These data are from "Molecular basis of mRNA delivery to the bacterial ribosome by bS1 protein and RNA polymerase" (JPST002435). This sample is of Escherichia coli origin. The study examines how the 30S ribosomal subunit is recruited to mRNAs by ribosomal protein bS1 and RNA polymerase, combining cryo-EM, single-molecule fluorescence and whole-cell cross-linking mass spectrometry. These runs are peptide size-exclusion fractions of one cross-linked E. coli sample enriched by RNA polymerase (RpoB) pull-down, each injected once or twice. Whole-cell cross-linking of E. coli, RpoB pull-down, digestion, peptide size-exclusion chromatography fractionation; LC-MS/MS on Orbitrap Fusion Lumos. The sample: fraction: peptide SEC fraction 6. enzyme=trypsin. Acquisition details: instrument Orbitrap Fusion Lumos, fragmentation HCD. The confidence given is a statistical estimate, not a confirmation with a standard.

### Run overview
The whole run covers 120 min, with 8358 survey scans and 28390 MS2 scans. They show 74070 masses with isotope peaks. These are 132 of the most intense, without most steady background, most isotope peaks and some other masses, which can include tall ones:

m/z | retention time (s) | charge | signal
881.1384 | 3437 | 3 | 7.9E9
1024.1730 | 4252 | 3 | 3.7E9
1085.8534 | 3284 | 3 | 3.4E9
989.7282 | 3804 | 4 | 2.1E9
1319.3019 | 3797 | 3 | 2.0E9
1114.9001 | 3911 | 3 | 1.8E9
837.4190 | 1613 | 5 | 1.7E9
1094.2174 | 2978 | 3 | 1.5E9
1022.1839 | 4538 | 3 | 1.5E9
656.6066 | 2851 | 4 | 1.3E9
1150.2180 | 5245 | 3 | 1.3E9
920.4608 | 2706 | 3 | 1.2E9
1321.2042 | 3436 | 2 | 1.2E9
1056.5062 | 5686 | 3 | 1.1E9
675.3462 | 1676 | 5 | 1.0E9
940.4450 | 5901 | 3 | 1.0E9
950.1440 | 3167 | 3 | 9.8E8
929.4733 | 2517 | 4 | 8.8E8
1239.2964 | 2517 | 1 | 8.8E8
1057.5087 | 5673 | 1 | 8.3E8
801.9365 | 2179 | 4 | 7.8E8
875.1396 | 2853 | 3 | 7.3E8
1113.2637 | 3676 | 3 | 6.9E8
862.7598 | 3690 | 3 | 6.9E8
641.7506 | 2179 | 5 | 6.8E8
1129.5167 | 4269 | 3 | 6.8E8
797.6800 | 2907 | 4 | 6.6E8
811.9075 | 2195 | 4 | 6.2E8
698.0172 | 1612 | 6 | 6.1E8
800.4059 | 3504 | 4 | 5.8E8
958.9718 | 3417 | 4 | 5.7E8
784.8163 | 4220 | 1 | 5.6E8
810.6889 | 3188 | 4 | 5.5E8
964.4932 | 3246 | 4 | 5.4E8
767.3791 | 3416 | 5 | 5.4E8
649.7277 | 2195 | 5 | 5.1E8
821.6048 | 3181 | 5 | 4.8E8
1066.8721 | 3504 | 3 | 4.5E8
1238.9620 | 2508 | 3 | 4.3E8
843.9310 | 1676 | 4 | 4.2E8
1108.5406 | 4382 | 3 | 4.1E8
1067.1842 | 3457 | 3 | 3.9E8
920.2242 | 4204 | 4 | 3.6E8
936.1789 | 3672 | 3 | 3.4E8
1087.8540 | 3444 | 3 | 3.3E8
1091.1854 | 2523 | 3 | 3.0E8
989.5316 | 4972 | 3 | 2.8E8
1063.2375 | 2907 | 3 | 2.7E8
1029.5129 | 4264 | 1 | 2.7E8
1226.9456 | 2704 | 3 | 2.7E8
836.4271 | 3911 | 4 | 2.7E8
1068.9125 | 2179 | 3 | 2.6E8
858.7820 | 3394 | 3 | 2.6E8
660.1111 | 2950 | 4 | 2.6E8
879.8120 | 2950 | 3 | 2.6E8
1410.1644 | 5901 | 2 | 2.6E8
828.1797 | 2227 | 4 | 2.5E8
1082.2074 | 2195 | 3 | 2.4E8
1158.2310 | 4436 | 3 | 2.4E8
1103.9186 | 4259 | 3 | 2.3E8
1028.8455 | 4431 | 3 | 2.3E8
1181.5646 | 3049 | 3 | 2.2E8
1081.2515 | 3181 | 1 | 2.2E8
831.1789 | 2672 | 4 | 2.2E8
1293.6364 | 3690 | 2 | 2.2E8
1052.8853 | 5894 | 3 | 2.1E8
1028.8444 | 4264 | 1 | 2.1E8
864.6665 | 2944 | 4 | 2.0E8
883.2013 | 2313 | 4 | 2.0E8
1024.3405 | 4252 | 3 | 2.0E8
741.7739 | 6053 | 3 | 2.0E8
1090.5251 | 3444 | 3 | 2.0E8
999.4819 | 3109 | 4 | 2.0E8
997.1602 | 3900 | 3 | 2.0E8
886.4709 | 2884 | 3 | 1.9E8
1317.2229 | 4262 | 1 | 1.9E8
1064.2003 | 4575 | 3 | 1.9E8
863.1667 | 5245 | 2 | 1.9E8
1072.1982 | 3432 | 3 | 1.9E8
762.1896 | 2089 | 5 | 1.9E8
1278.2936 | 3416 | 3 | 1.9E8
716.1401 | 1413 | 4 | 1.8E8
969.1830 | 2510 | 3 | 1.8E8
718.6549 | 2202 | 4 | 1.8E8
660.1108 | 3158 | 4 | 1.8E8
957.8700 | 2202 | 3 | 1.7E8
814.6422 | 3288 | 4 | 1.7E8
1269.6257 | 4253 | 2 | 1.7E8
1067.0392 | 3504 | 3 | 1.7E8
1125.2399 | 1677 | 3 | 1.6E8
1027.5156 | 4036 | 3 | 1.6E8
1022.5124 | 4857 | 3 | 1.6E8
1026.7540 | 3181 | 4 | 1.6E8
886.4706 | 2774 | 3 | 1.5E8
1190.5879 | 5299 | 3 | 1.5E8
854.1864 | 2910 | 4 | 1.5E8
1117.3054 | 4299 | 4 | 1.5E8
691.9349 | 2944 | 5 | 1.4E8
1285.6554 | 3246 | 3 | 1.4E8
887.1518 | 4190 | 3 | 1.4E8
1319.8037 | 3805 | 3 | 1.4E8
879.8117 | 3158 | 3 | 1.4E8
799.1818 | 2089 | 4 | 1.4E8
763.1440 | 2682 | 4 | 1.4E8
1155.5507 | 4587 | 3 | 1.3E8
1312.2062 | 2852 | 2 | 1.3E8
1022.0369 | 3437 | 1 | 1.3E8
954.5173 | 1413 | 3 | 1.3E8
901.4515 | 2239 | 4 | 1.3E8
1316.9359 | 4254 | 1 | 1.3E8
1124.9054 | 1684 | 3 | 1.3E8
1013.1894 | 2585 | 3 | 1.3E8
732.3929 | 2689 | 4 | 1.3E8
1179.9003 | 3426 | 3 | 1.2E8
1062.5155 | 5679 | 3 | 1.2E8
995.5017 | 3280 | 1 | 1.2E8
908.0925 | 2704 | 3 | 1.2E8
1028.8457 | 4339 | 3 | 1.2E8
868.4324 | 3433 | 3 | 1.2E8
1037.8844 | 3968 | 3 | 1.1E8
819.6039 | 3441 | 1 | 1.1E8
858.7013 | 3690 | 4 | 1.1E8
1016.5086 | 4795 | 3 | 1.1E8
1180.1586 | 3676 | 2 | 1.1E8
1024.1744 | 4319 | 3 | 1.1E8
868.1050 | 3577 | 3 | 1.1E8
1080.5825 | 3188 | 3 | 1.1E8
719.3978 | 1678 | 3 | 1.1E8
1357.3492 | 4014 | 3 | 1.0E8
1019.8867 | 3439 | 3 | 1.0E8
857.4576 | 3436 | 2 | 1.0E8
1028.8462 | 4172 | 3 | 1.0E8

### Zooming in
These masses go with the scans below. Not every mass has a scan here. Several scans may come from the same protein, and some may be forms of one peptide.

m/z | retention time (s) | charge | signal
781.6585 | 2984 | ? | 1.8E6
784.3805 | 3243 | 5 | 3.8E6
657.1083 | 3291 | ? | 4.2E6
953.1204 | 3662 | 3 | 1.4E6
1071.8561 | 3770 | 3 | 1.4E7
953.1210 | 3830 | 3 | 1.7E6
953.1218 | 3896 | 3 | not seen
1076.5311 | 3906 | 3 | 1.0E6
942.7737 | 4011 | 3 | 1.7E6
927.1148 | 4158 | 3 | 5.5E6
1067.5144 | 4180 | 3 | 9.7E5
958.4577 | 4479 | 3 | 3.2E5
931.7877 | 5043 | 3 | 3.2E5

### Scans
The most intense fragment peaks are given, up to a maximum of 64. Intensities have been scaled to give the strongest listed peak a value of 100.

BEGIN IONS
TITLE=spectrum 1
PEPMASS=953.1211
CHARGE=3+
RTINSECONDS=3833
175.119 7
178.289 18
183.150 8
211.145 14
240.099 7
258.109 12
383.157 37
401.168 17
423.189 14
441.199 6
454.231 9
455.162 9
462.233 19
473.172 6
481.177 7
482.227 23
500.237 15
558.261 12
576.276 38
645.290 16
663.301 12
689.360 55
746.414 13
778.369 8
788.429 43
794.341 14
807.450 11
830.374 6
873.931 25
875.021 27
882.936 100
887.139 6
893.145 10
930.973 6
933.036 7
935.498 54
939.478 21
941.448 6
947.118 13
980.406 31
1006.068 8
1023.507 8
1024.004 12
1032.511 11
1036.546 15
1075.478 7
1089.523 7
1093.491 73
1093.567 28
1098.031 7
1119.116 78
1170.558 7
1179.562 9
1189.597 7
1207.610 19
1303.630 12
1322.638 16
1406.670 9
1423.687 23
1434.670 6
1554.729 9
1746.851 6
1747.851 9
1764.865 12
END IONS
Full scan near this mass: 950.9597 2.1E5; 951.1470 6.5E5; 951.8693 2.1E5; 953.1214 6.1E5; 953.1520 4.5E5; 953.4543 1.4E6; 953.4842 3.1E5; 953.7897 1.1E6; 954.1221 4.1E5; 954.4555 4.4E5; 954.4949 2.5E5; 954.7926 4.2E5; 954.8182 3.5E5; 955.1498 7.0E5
Peptide: EQE[Methyl]VYMGEIPLMTDNGTFVINGTER (good)
Protein: DNA-directed RNA polymerase subunit beta (rpoB, P0A8V4)
Annotation: 882.936 y16^2, 1093.491 b9, 689.360 y6, 935.498 y8, 788.429 y7, 576.276 y5, 383.157 b3-H2O, 980.406 b8, 1093.567 y10, 873.931 y16-H2O^2, 1423.687 y13, 482.227 b4-H2O, 939.478 y17^2, 1207.610 y11, 462.233 y4, 401.168 b3, 1322.638 y12, 645.290 b5-H2O, 1036.546 y9, 500.237 b4, 794.341 b6, 211.145 internal-IP, 947.118 precursor-H2O^3, 663.301 b5, 1764.865 y16, 558.261 y5-H2O, 1024.004 y19-NH3^2, 258.109 b2, 1303.630 b11, 1032.511 y19^2, 1179.562 y21^2, 1747.851 y16-NH3, 1406.670 y13-NH3, 1554.729 y14, 183.150 internal-IP-CO, 1023.507 y19-H2O^2, 1075.478 b9-H2O, 1089.523 y20-NH3^2, 481.177 internal-YMGE, 175.119 y1, 1189.597 y11-H2O, 240.099 b2-H2O, 1170.558 y21-H2O^2, 1098.031 y20^2, 930.973 y17-NH3^2, 1434.670 b12, 1746.851 y16-H2O

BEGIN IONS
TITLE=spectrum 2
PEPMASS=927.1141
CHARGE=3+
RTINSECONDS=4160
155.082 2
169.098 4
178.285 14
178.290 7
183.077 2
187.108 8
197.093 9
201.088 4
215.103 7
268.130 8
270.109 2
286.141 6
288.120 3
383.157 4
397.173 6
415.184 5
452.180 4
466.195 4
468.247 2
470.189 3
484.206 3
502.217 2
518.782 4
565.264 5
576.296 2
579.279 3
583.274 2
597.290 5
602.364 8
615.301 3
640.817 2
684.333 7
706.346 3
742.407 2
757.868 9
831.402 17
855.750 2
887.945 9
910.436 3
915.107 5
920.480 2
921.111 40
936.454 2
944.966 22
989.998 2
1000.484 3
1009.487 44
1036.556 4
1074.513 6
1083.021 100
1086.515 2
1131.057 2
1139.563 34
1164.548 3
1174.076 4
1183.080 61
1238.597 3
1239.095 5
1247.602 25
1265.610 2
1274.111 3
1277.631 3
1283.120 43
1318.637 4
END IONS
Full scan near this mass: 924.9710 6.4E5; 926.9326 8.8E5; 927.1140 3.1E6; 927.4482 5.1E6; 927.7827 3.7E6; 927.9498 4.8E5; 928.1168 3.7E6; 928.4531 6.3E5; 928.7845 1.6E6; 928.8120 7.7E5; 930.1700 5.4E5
Peptide: E[Methyl]AAESLFENLFFSEDRYDLSAVGR (good)
Protein: DNA-directed RNA polymerase subunit beta (rpoB, P0A8V4)
Annotation: 1083.021 y18^2, 1183.080 y20^2, 1009.487 y17^2, 1283.120 y22^2, 921.111 precursor-H2O^3, 1139.563 y19^2, 1247.602 y21^2, 944.966 y16^2, 831.402 y14^2, 757.868 y13^2, 197.093 b2-H2O, 887.945 y15^2, 268.130 b3-H2O, 602.364 y6, 187.108 a2, 684.333 y12^2, 215.103 b2, 397.173 b4-H2O, 1074.513 y18-NH3^2, 286.141 b3, 415.184 b4, 597.290 b6-H2O, 1239.095 y21-NH3^2, 201.088 internal-AE, 518.782 y9^2, 1318.637 y23^2, 1036.556 y9, 1174.076 y20-H2O^2, 484.206 b5-H2O, 288.120 internal-AES, 1000.484 y17-H2O^2, 615.301 b6, 1238.597 y21-H2O^2, 1274.111 y22-H2O^2, 502.217 b5, 1131.057 y19-NH3^2, 183.077 internal-AE-H2O, 855.750 y22^3, 576.296 y10^2, 1265.610 b11, 936.454 y16-NH3^2, 640.817 y11^2, 270.109 internal-AES-H2O

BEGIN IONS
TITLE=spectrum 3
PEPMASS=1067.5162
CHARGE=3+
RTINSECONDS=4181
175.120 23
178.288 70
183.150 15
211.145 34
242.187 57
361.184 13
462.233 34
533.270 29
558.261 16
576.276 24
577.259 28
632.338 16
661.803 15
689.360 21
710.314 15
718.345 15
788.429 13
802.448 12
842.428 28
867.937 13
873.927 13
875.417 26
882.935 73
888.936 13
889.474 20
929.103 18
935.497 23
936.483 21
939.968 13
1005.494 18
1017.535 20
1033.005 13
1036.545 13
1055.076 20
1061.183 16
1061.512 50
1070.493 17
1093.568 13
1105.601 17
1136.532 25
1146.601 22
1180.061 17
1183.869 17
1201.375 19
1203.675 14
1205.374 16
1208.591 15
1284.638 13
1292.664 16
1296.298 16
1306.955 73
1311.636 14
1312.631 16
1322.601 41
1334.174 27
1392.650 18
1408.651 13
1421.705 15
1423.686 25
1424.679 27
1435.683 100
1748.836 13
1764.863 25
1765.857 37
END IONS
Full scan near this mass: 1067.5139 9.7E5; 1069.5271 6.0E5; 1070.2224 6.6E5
Compared with scan 1, the neutral mass is about 343.19 Da heavier. The peaks in common include that scan's y1, y4, y5, y6, y7, y8, y9 and y10.
Peptide: DIKEQEVYMGEIPLMTDN[Deamidated]GTFVINGTER (good) or DIKEQEVYMGEIPLMTDNGTFVINGTER with an M+1 precursor (speculative)
Protein: DNA-directed RNA polymerase subunit beta (rpoB, P0A8V4)
Annotation (first sequence): 1435.683 b12, 242.187 internal-IK, 1061.512 precursor-H2O^3, 1322.601 b11, 1765.857 y16, 462.233 y4, 211.145 internal-IP, 842.428 b7, 1424.679 y13, 1136.532 b9, 576.276 y5, 935.497 y8, 175.120 y1, 689.360 y6, 1005.494 b8, 1180.061 y21^2, 558.261 y5-H2O, 183.150 internal-IP-CO, 1208.591 y11, 661.803 b11^2, 718.345 b12^2, 939.968 y17^2, 1093.568 y10, 1036.545 y9, 1033.005 y19^2, 1748.836 y16-NH3, 788.429 y7, 888.936 b15^2

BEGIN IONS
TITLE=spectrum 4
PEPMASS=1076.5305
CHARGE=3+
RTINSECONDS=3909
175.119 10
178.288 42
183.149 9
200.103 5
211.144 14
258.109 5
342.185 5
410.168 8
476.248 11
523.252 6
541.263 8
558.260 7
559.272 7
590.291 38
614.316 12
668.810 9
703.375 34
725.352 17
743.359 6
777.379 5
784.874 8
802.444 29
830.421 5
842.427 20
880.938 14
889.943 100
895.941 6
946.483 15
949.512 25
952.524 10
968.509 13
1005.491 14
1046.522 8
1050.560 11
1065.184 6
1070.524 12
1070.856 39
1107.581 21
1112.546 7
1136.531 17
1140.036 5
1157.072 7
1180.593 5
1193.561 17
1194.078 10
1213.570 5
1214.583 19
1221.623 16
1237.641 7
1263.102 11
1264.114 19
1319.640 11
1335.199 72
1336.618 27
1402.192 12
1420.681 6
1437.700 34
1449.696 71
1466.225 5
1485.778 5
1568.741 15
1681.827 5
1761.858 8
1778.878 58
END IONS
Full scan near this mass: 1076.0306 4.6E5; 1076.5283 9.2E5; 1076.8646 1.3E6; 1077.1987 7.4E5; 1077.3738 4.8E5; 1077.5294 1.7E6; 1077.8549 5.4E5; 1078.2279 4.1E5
Relative to scan 3, the neutral mass is about 27.04 Da heavier. Shared peaks include that scan's b7, b8, b9 and y1. Shifted by that mass, divided by the ion's charge: that scan's y19^2 to 1046.522.
Peptide: DIKEQEVYMGE[Methyl]IPLMTDNGTFVINGTE[Methyl]R (good)
Protein: DNA-directed RNA polymerase subunit beta (rpoB, P0A8V4)
Annotation: 889.943 y16^2, 1449.696 b12, 1778.878 y16, 1070.856 precursor-NH3^3, 590.291 y5, 703.375 y6, 1437.700 y13, 802.444 y7, 1336.618 b11, 949.512 y8, 1107.581 y10, 842.427 b7, 725.352 b12^2, 1136.531 b9, 1193.561 b10, 1221.623 y11, 1568.741 y14, 946.483 y17^2, 1005.491 b8, 211.144 internal-IP, 880.938 y16-H2O^2, 1070.524 precursor-H2O^3, 614.316 b5, 1050.560 y9, 1319.640 b23^2, 1263.102 b22^2, 476.248 y4, 175.119 y1, 668.810 b11^2, 183.149 internal-IP-CO, 1046.522 y19^2, 1761.858 y16-NH3, 784.874 y14^2, 558.260 internal-PLMTD, 895.941 b15^2, 743.359 b6, 1420.681 y13-NH3, 342.185 internal-PLM, 258.109 internal-EQ, 1140.036 b20^2, 1681.827 y15, 830.421 b14^2, 1213.570 b21^2

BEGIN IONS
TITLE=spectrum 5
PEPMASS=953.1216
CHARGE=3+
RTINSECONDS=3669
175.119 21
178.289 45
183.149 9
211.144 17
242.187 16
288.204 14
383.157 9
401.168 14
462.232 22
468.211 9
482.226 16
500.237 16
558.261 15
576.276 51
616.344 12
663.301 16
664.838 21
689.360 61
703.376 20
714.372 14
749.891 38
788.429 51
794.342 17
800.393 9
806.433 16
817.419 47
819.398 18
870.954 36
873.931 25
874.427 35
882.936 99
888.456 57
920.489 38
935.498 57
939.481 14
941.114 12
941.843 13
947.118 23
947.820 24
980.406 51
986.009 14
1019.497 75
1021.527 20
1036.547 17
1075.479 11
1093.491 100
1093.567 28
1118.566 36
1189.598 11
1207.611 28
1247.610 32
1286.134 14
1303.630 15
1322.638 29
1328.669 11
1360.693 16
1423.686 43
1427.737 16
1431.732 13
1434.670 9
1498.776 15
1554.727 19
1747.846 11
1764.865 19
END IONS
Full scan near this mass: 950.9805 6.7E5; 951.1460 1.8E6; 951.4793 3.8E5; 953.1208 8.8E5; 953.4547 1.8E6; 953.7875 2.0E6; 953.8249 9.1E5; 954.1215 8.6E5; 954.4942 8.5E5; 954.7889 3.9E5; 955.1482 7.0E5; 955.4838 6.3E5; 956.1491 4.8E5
Peptide: E[Methyl]QEVYMGEIPLMTDNGTFVINGTER (tentative) or EQE[Methyl]VYMGEIPLMTDNGTFVINGTER (tentative)
Protein: DNA-directed RNA polymerase subunit beta (rpoB, P0A8V4)
Annotation (first sequence): 1093.491 b9, 882.936 y16^2, 689.360 y6, 935.498 y8, 576.276 y5, 788.429 y7, 980.406 b8, 1423.686 y13, 874.427 y16-NH3^2, 1322.638 y12, 1093.567 y10, 1207.611 y11, 873.931 y16-H2O^2, 947.118 precursor-H2O^3, 462.232 y4, 175.119 y1, 1554.727 y14, 1764.865 y16, 794.342 b6, 211.144 internal-IP, 1036.547 y9, 482.226 b4-H2O, 500.237 b4, 663.301 b5, 1303.630 b11, 558.261 y5-H2O, 401.168 b3, 939.481 y17^2, 1075.479 b9-H2O, 1189.598 y11-H2O, 1747.846 y16-NH3, 1434.670 b12, 383.157 b3-H2O, 183.149 internal-IP-CO

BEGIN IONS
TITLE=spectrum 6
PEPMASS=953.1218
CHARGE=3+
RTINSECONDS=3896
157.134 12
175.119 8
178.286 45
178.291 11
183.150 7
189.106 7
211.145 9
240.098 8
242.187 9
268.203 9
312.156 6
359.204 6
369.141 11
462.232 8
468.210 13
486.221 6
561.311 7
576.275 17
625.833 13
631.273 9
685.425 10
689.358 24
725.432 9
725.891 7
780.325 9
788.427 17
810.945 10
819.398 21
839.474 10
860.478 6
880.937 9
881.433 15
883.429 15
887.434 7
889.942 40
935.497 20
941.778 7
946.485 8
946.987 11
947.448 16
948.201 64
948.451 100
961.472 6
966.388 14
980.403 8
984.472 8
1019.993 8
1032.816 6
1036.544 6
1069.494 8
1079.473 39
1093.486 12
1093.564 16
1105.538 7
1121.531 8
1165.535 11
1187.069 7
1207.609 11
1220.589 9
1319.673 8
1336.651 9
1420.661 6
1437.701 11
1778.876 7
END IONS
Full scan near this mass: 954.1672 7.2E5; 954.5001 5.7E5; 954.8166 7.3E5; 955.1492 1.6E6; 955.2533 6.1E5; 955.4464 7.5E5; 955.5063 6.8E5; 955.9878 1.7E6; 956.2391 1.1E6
Peptide: not identified

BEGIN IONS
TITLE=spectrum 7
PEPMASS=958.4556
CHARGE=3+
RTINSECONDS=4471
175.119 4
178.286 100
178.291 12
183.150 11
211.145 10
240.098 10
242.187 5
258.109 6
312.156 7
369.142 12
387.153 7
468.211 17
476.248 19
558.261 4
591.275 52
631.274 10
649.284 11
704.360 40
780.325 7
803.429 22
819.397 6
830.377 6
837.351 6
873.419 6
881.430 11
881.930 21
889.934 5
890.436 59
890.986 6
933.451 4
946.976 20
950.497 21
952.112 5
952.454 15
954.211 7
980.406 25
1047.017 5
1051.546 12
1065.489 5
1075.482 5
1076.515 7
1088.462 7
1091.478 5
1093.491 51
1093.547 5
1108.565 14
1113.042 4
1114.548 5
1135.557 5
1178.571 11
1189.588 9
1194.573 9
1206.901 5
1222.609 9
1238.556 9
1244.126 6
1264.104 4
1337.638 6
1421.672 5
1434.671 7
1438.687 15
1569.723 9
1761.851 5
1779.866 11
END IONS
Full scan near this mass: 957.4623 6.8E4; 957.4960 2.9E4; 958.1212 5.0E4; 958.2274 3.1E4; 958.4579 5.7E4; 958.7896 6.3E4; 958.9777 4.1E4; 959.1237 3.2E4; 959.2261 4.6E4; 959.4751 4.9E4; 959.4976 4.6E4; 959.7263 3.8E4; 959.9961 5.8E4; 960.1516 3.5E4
Peptide: EQEVYMGE[Methyl]IPLM[Oxidation]TDNGTFVINGTER (tentative)
Protein: DNA-directed RNA polymerase subunit beta (rpoB, P0A8V4), if the peptide is right
Annotation: 1093.491 b9, 980.406 b8, 881.930 y16-H2O^2, 468.211 b4-H2O, 952.454 precursor-H2O^3, 369.142 b3-H2O, 649.284 b5, 631.274 b5-H2O, 240.098 b2-H2O, 1194.573 y21^2, 780.325 b6, 387.153 b3, 837.351 b7, 258.109 b2, 1075.482 b9-H2O, 1065.489 a9, 175.119 y1, 558.261 y5-H2O, 1113.042 y20^2

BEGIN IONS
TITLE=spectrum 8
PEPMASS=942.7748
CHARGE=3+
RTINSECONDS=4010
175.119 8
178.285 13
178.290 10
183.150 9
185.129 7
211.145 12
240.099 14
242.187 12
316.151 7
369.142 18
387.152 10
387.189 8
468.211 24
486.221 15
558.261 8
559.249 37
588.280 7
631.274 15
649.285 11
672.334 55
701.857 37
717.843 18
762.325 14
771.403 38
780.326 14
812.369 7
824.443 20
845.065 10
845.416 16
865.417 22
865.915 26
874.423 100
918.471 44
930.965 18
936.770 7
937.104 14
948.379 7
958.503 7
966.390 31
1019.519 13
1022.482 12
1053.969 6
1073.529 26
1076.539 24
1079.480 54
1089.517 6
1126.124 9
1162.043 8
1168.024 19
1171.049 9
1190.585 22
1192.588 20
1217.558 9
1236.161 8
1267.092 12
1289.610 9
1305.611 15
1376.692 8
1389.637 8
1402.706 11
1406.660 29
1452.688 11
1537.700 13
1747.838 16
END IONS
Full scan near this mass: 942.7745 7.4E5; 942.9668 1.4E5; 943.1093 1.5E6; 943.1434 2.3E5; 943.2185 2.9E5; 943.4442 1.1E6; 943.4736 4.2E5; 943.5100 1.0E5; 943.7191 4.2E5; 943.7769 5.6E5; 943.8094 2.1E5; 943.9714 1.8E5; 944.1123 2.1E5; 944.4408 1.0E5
Peptide: EQEVYMGEIPLMTDNGTFVIN[Ammonia-loss]GTER (fair)
Protein: DNA-directed RNA polymerase subunit beta (rpoB, P0A8V4), if the peptide is right
Annotation: 874.423 y16^2, 672.334 y6, 1079.480 b9, 918.471 y8, 771.403 y7, 559.249 y5, 966.390 b8, 1406.660 y13, 865.915 y16-NH3^2, 1076.539 y10, 468.211 b4-H2O, 865.417 y16-H2O^2, 1190.585 y11, 930.965 y17^2, 369.142 b3-H2O, 1747.838 y16, 631.274 b5-H2O, 1305.611 y12, 486.221 b4, 780.326 b6, 937.104 precursor-NH3^3, 240.099 b2-H2O, 1019.519 y9, 1537.700 y14, 211.145 internal-IP, 649.285 b5, 387.152 b3, 1171.049 y21^2, 183.150 internal-IP-CO, 1289.610 b11, 558.261 internal-PLMTD, 1389.637 y13-NH3, 175.119 y1, 1162.043 y21-H2O^2, 936.770 precursor-H2O^3, 948.379 b8-H2O, 1089.517 y20^2

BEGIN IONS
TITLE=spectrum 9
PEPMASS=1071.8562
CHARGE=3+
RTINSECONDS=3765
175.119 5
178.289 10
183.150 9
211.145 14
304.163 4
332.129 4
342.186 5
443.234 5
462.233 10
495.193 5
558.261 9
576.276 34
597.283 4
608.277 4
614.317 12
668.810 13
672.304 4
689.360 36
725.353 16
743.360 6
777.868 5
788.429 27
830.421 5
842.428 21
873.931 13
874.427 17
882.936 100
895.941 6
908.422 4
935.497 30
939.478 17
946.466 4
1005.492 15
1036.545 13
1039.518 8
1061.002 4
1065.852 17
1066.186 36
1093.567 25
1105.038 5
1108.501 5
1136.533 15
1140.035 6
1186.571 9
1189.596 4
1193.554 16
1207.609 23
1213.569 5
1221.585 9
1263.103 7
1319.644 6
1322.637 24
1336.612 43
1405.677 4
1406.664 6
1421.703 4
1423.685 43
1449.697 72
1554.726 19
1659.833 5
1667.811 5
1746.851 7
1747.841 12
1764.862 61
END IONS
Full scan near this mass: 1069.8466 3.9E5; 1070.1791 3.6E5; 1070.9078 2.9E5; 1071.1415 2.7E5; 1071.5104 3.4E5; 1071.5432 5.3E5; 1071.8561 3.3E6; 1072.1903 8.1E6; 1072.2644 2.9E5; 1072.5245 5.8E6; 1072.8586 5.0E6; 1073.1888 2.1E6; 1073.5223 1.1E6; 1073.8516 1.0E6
Relative to scan 4, this peptide measures about 14.02 Da lighter. The peaks in common include that scan's b12^2, b14^2, b15^2, b20^2, b21^2, b22^2, b23^2 and y1. Shifted by that mass: that scan's y4 to 462.233, y5 to 576.276, y6 to 689.360, y7 to 788.429, y8 to 935.497.
Peptide: DIKEQEVYMGE[Methyl]IPLMTDNGTFVINGTER (good)
Protein: DNA-directed RNA polymerase subunit beta (rpoB, P0A8V4)
Annotation: 882.936 y16^2, 1449.697 b12, 1764.862 y16, 1336.612 b11, 1423.685 y13, 689.360 y6, 1066.186 precursor-NH3^3, 576.276 y5, 935.497 y8, 788.429 y7, 1093.567 y10, 1322.637 y12, 1207.609 y11, 842.428 b7, 1554.726 y14, 874.427 y16-NH3^2, 939.478 y17^2, 1065.852 precursor-H2O^3, 725.353 b12^2, 1193.554 b10, 1005.492 b8, 1136.533 b9, 211.145 internal-IP, 1036.545 y9, 873.931 y16-H2O^2, 668.810 b11^2, 614.317 b5, 1747.841 y16-NH3, 462.233 y4, 558.261 y5-H2O, 1186.571 y21^2, 183.150 internal-IP-CO, 1039.518 y19^2, 1263.103 b22^2, 1746.851 y16-H2O, 1319.644 b23^2, 895.941 b15^2, 743.360 b6, 1140.035 b20^2, 1406.664 y13-NH3, 342.186 internal-PLM, 777.868 y14^2, 1105.038 y20^2, 830.421 b14^2, 495.193 internal-YMGE[Methyl], 1659.833 b14, 1667.811 y15, 443.234 internal-PLMT, 1213.569 b21^2, 175.119 y1, 1405.677 y13-H2O, 1421.703 a12, 597.283 b10^2, 332.129 internal-MGE[Methyl], 1189.596 y11-H2O, 1061.002 b18^2, 946.466 b16^2, 672.304 internal-PLMTDN, 304.163 y2

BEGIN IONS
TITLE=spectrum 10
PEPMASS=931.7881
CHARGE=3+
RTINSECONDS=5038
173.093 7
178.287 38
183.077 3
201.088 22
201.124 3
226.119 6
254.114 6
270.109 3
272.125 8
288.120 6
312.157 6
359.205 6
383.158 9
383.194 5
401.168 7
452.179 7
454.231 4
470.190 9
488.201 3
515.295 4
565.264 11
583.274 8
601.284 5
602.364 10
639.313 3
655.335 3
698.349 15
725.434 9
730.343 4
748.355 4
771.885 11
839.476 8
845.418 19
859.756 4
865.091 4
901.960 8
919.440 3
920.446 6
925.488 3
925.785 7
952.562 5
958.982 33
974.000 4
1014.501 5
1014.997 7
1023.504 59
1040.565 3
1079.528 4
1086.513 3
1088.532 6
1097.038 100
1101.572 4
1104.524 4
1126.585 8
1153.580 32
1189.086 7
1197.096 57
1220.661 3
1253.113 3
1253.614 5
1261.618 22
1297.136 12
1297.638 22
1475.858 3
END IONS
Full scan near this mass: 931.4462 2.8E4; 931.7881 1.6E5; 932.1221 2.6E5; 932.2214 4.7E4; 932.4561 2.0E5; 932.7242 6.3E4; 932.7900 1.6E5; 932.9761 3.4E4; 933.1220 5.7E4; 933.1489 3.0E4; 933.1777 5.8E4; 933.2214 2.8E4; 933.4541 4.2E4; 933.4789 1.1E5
Peptide: not identified

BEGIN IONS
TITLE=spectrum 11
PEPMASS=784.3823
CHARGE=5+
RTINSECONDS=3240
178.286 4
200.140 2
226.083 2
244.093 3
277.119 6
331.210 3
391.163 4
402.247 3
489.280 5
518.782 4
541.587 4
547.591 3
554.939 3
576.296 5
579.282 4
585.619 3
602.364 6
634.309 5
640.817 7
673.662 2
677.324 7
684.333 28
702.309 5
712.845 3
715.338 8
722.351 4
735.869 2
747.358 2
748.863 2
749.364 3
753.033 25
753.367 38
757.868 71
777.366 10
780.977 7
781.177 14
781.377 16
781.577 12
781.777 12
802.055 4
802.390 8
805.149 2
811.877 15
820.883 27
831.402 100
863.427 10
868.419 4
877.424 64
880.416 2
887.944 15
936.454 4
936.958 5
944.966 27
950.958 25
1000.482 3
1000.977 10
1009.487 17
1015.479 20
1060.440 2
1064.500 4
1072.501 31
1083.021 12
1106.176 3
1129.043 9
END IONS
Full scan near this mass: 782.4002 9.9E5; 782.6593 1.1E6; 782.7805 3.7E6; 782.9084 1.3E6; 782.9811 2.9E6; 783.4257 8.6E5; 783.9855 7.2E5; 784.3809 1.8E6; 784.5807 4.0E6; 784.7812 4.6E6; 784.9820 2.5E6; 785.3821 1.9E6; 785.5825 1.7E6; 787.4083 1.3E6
Compared with scan 2, this peptide measures about 1138.55 Da heavier. Recurring here: that scan's y11^2, y12^2, y13^2, y14^2, y15^2, y16^2, y17^2 and y18^2.
Peptide: MMRPGEPPTREAAESLFENLFFSEDRYDLSAVGR (firm)
Protein: DNA-directed RNA polymerase subunit beta (rpoB, P0A8V4)
Annotation: 831.402 y14^2, 757.868 y13^2, 877.424 b16^2, 753.367 b20^3 M+1, 1072.501 b19^2, 684.333 y12^2, 944.966 y16^2, 820.883 b15^2, 753.033 b20^3, 950.958 b17^2, 1015.479 b18^2, 1009.487 y17^2, 781.377 precursor-NH3^5 M+2, 887.944 y15^2, 811.877 b15-H2O^2, 781.177 precursor-NH3^5 M+1, 781.577 precursor-NH3^5 M+3, 1083.021 y18^2, 863.427 y8-NH3, 1000.977 y17-NH3^2, 777.366 b14^2, 1129.043 b20^2, 715.338 b19^3, 802.390 b21^3 M+1, 780.977 precursor-NH3^5, 677.324 b12^2, 640.817 y11^2, 277.119 internal-FE, 602.364 y6, 489.280 y5, 936.958 y16-NH3^2 M+1, 634.309 b17^3, 702.309 b6, 576.296 y10^2, 868.419 b16-H2O^2, 936.454 y16-NH3^2, 579.282 internal-PGEPPT, 802.055 b21^3, 518.782 y9^2, 391.163 internal-FEN, 722.351 y18^3, 712.845 b13^2, 1106.176 b28^3, 547.591 b15^3, 402.247 y4, 331.210 y3, 1000.482 y17-H2O^2, 244.093 internal-EN, 749.364 y13-H2O^2 M+1, 748.863 y13-H2O^2, 226.083 internal-EN-H2O

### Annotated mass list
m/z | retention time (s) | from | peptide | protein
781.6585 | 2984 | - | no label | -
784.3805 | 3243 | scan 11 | MMRPGEPPTREAAESLFENLFFSEDRYDLSAVGR | rpoB
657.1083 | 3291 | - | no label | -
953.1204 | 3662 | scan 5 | E[Methyl]QEVYMGEIPLMTDNGTFVINGTER (site uncertain) | rpoB
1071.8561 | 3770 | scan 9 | DIKEQEVYMGE[Methyl]IPLMTDNGTFVINGTER | rpoB
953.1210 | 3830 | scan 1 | EQE[Methyl]VYMGEIPLMTDNGTFVINGTER | rpoB
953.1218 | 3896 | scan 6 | no label | -
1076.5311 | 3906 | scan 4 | DIKEQEVYMGE[Methyl]IPLMTDNGTFVINGTE[Methyl]R | rpoB
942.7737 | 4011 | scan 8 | EQEVYMGEIPLMTDNGTFVIN[Ammonia-loss]GTER (uncertain) | rpoB, if the peptide is right
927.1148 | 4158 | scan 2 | E[Methyl]AAESLFENLFFSEDRYDLSAVGR | rpoB
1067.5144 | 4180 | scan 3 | DIKEQEVYMGEIPLMTDN[Deamidated]GTFVINGTER (modification uncertain) | rpoB
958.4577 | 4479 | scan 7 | EQEVYMGE[Methyl]IPLM[Oxidation]TDNGTFVINGTER (only a guess) | rpoB, if the peptide is right
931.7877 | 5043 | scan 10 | no label | -

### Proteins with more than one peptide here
- Scans 1, 2, 3, 4, 5, 9 and 11: 4 peptides of DNA-directed RNA polymerase subunit beta (rpoB, P0A8V4). These scans cover residues 116-143 and 369-402 of its 1342 residues. Scans 7 and 8 may belong here too.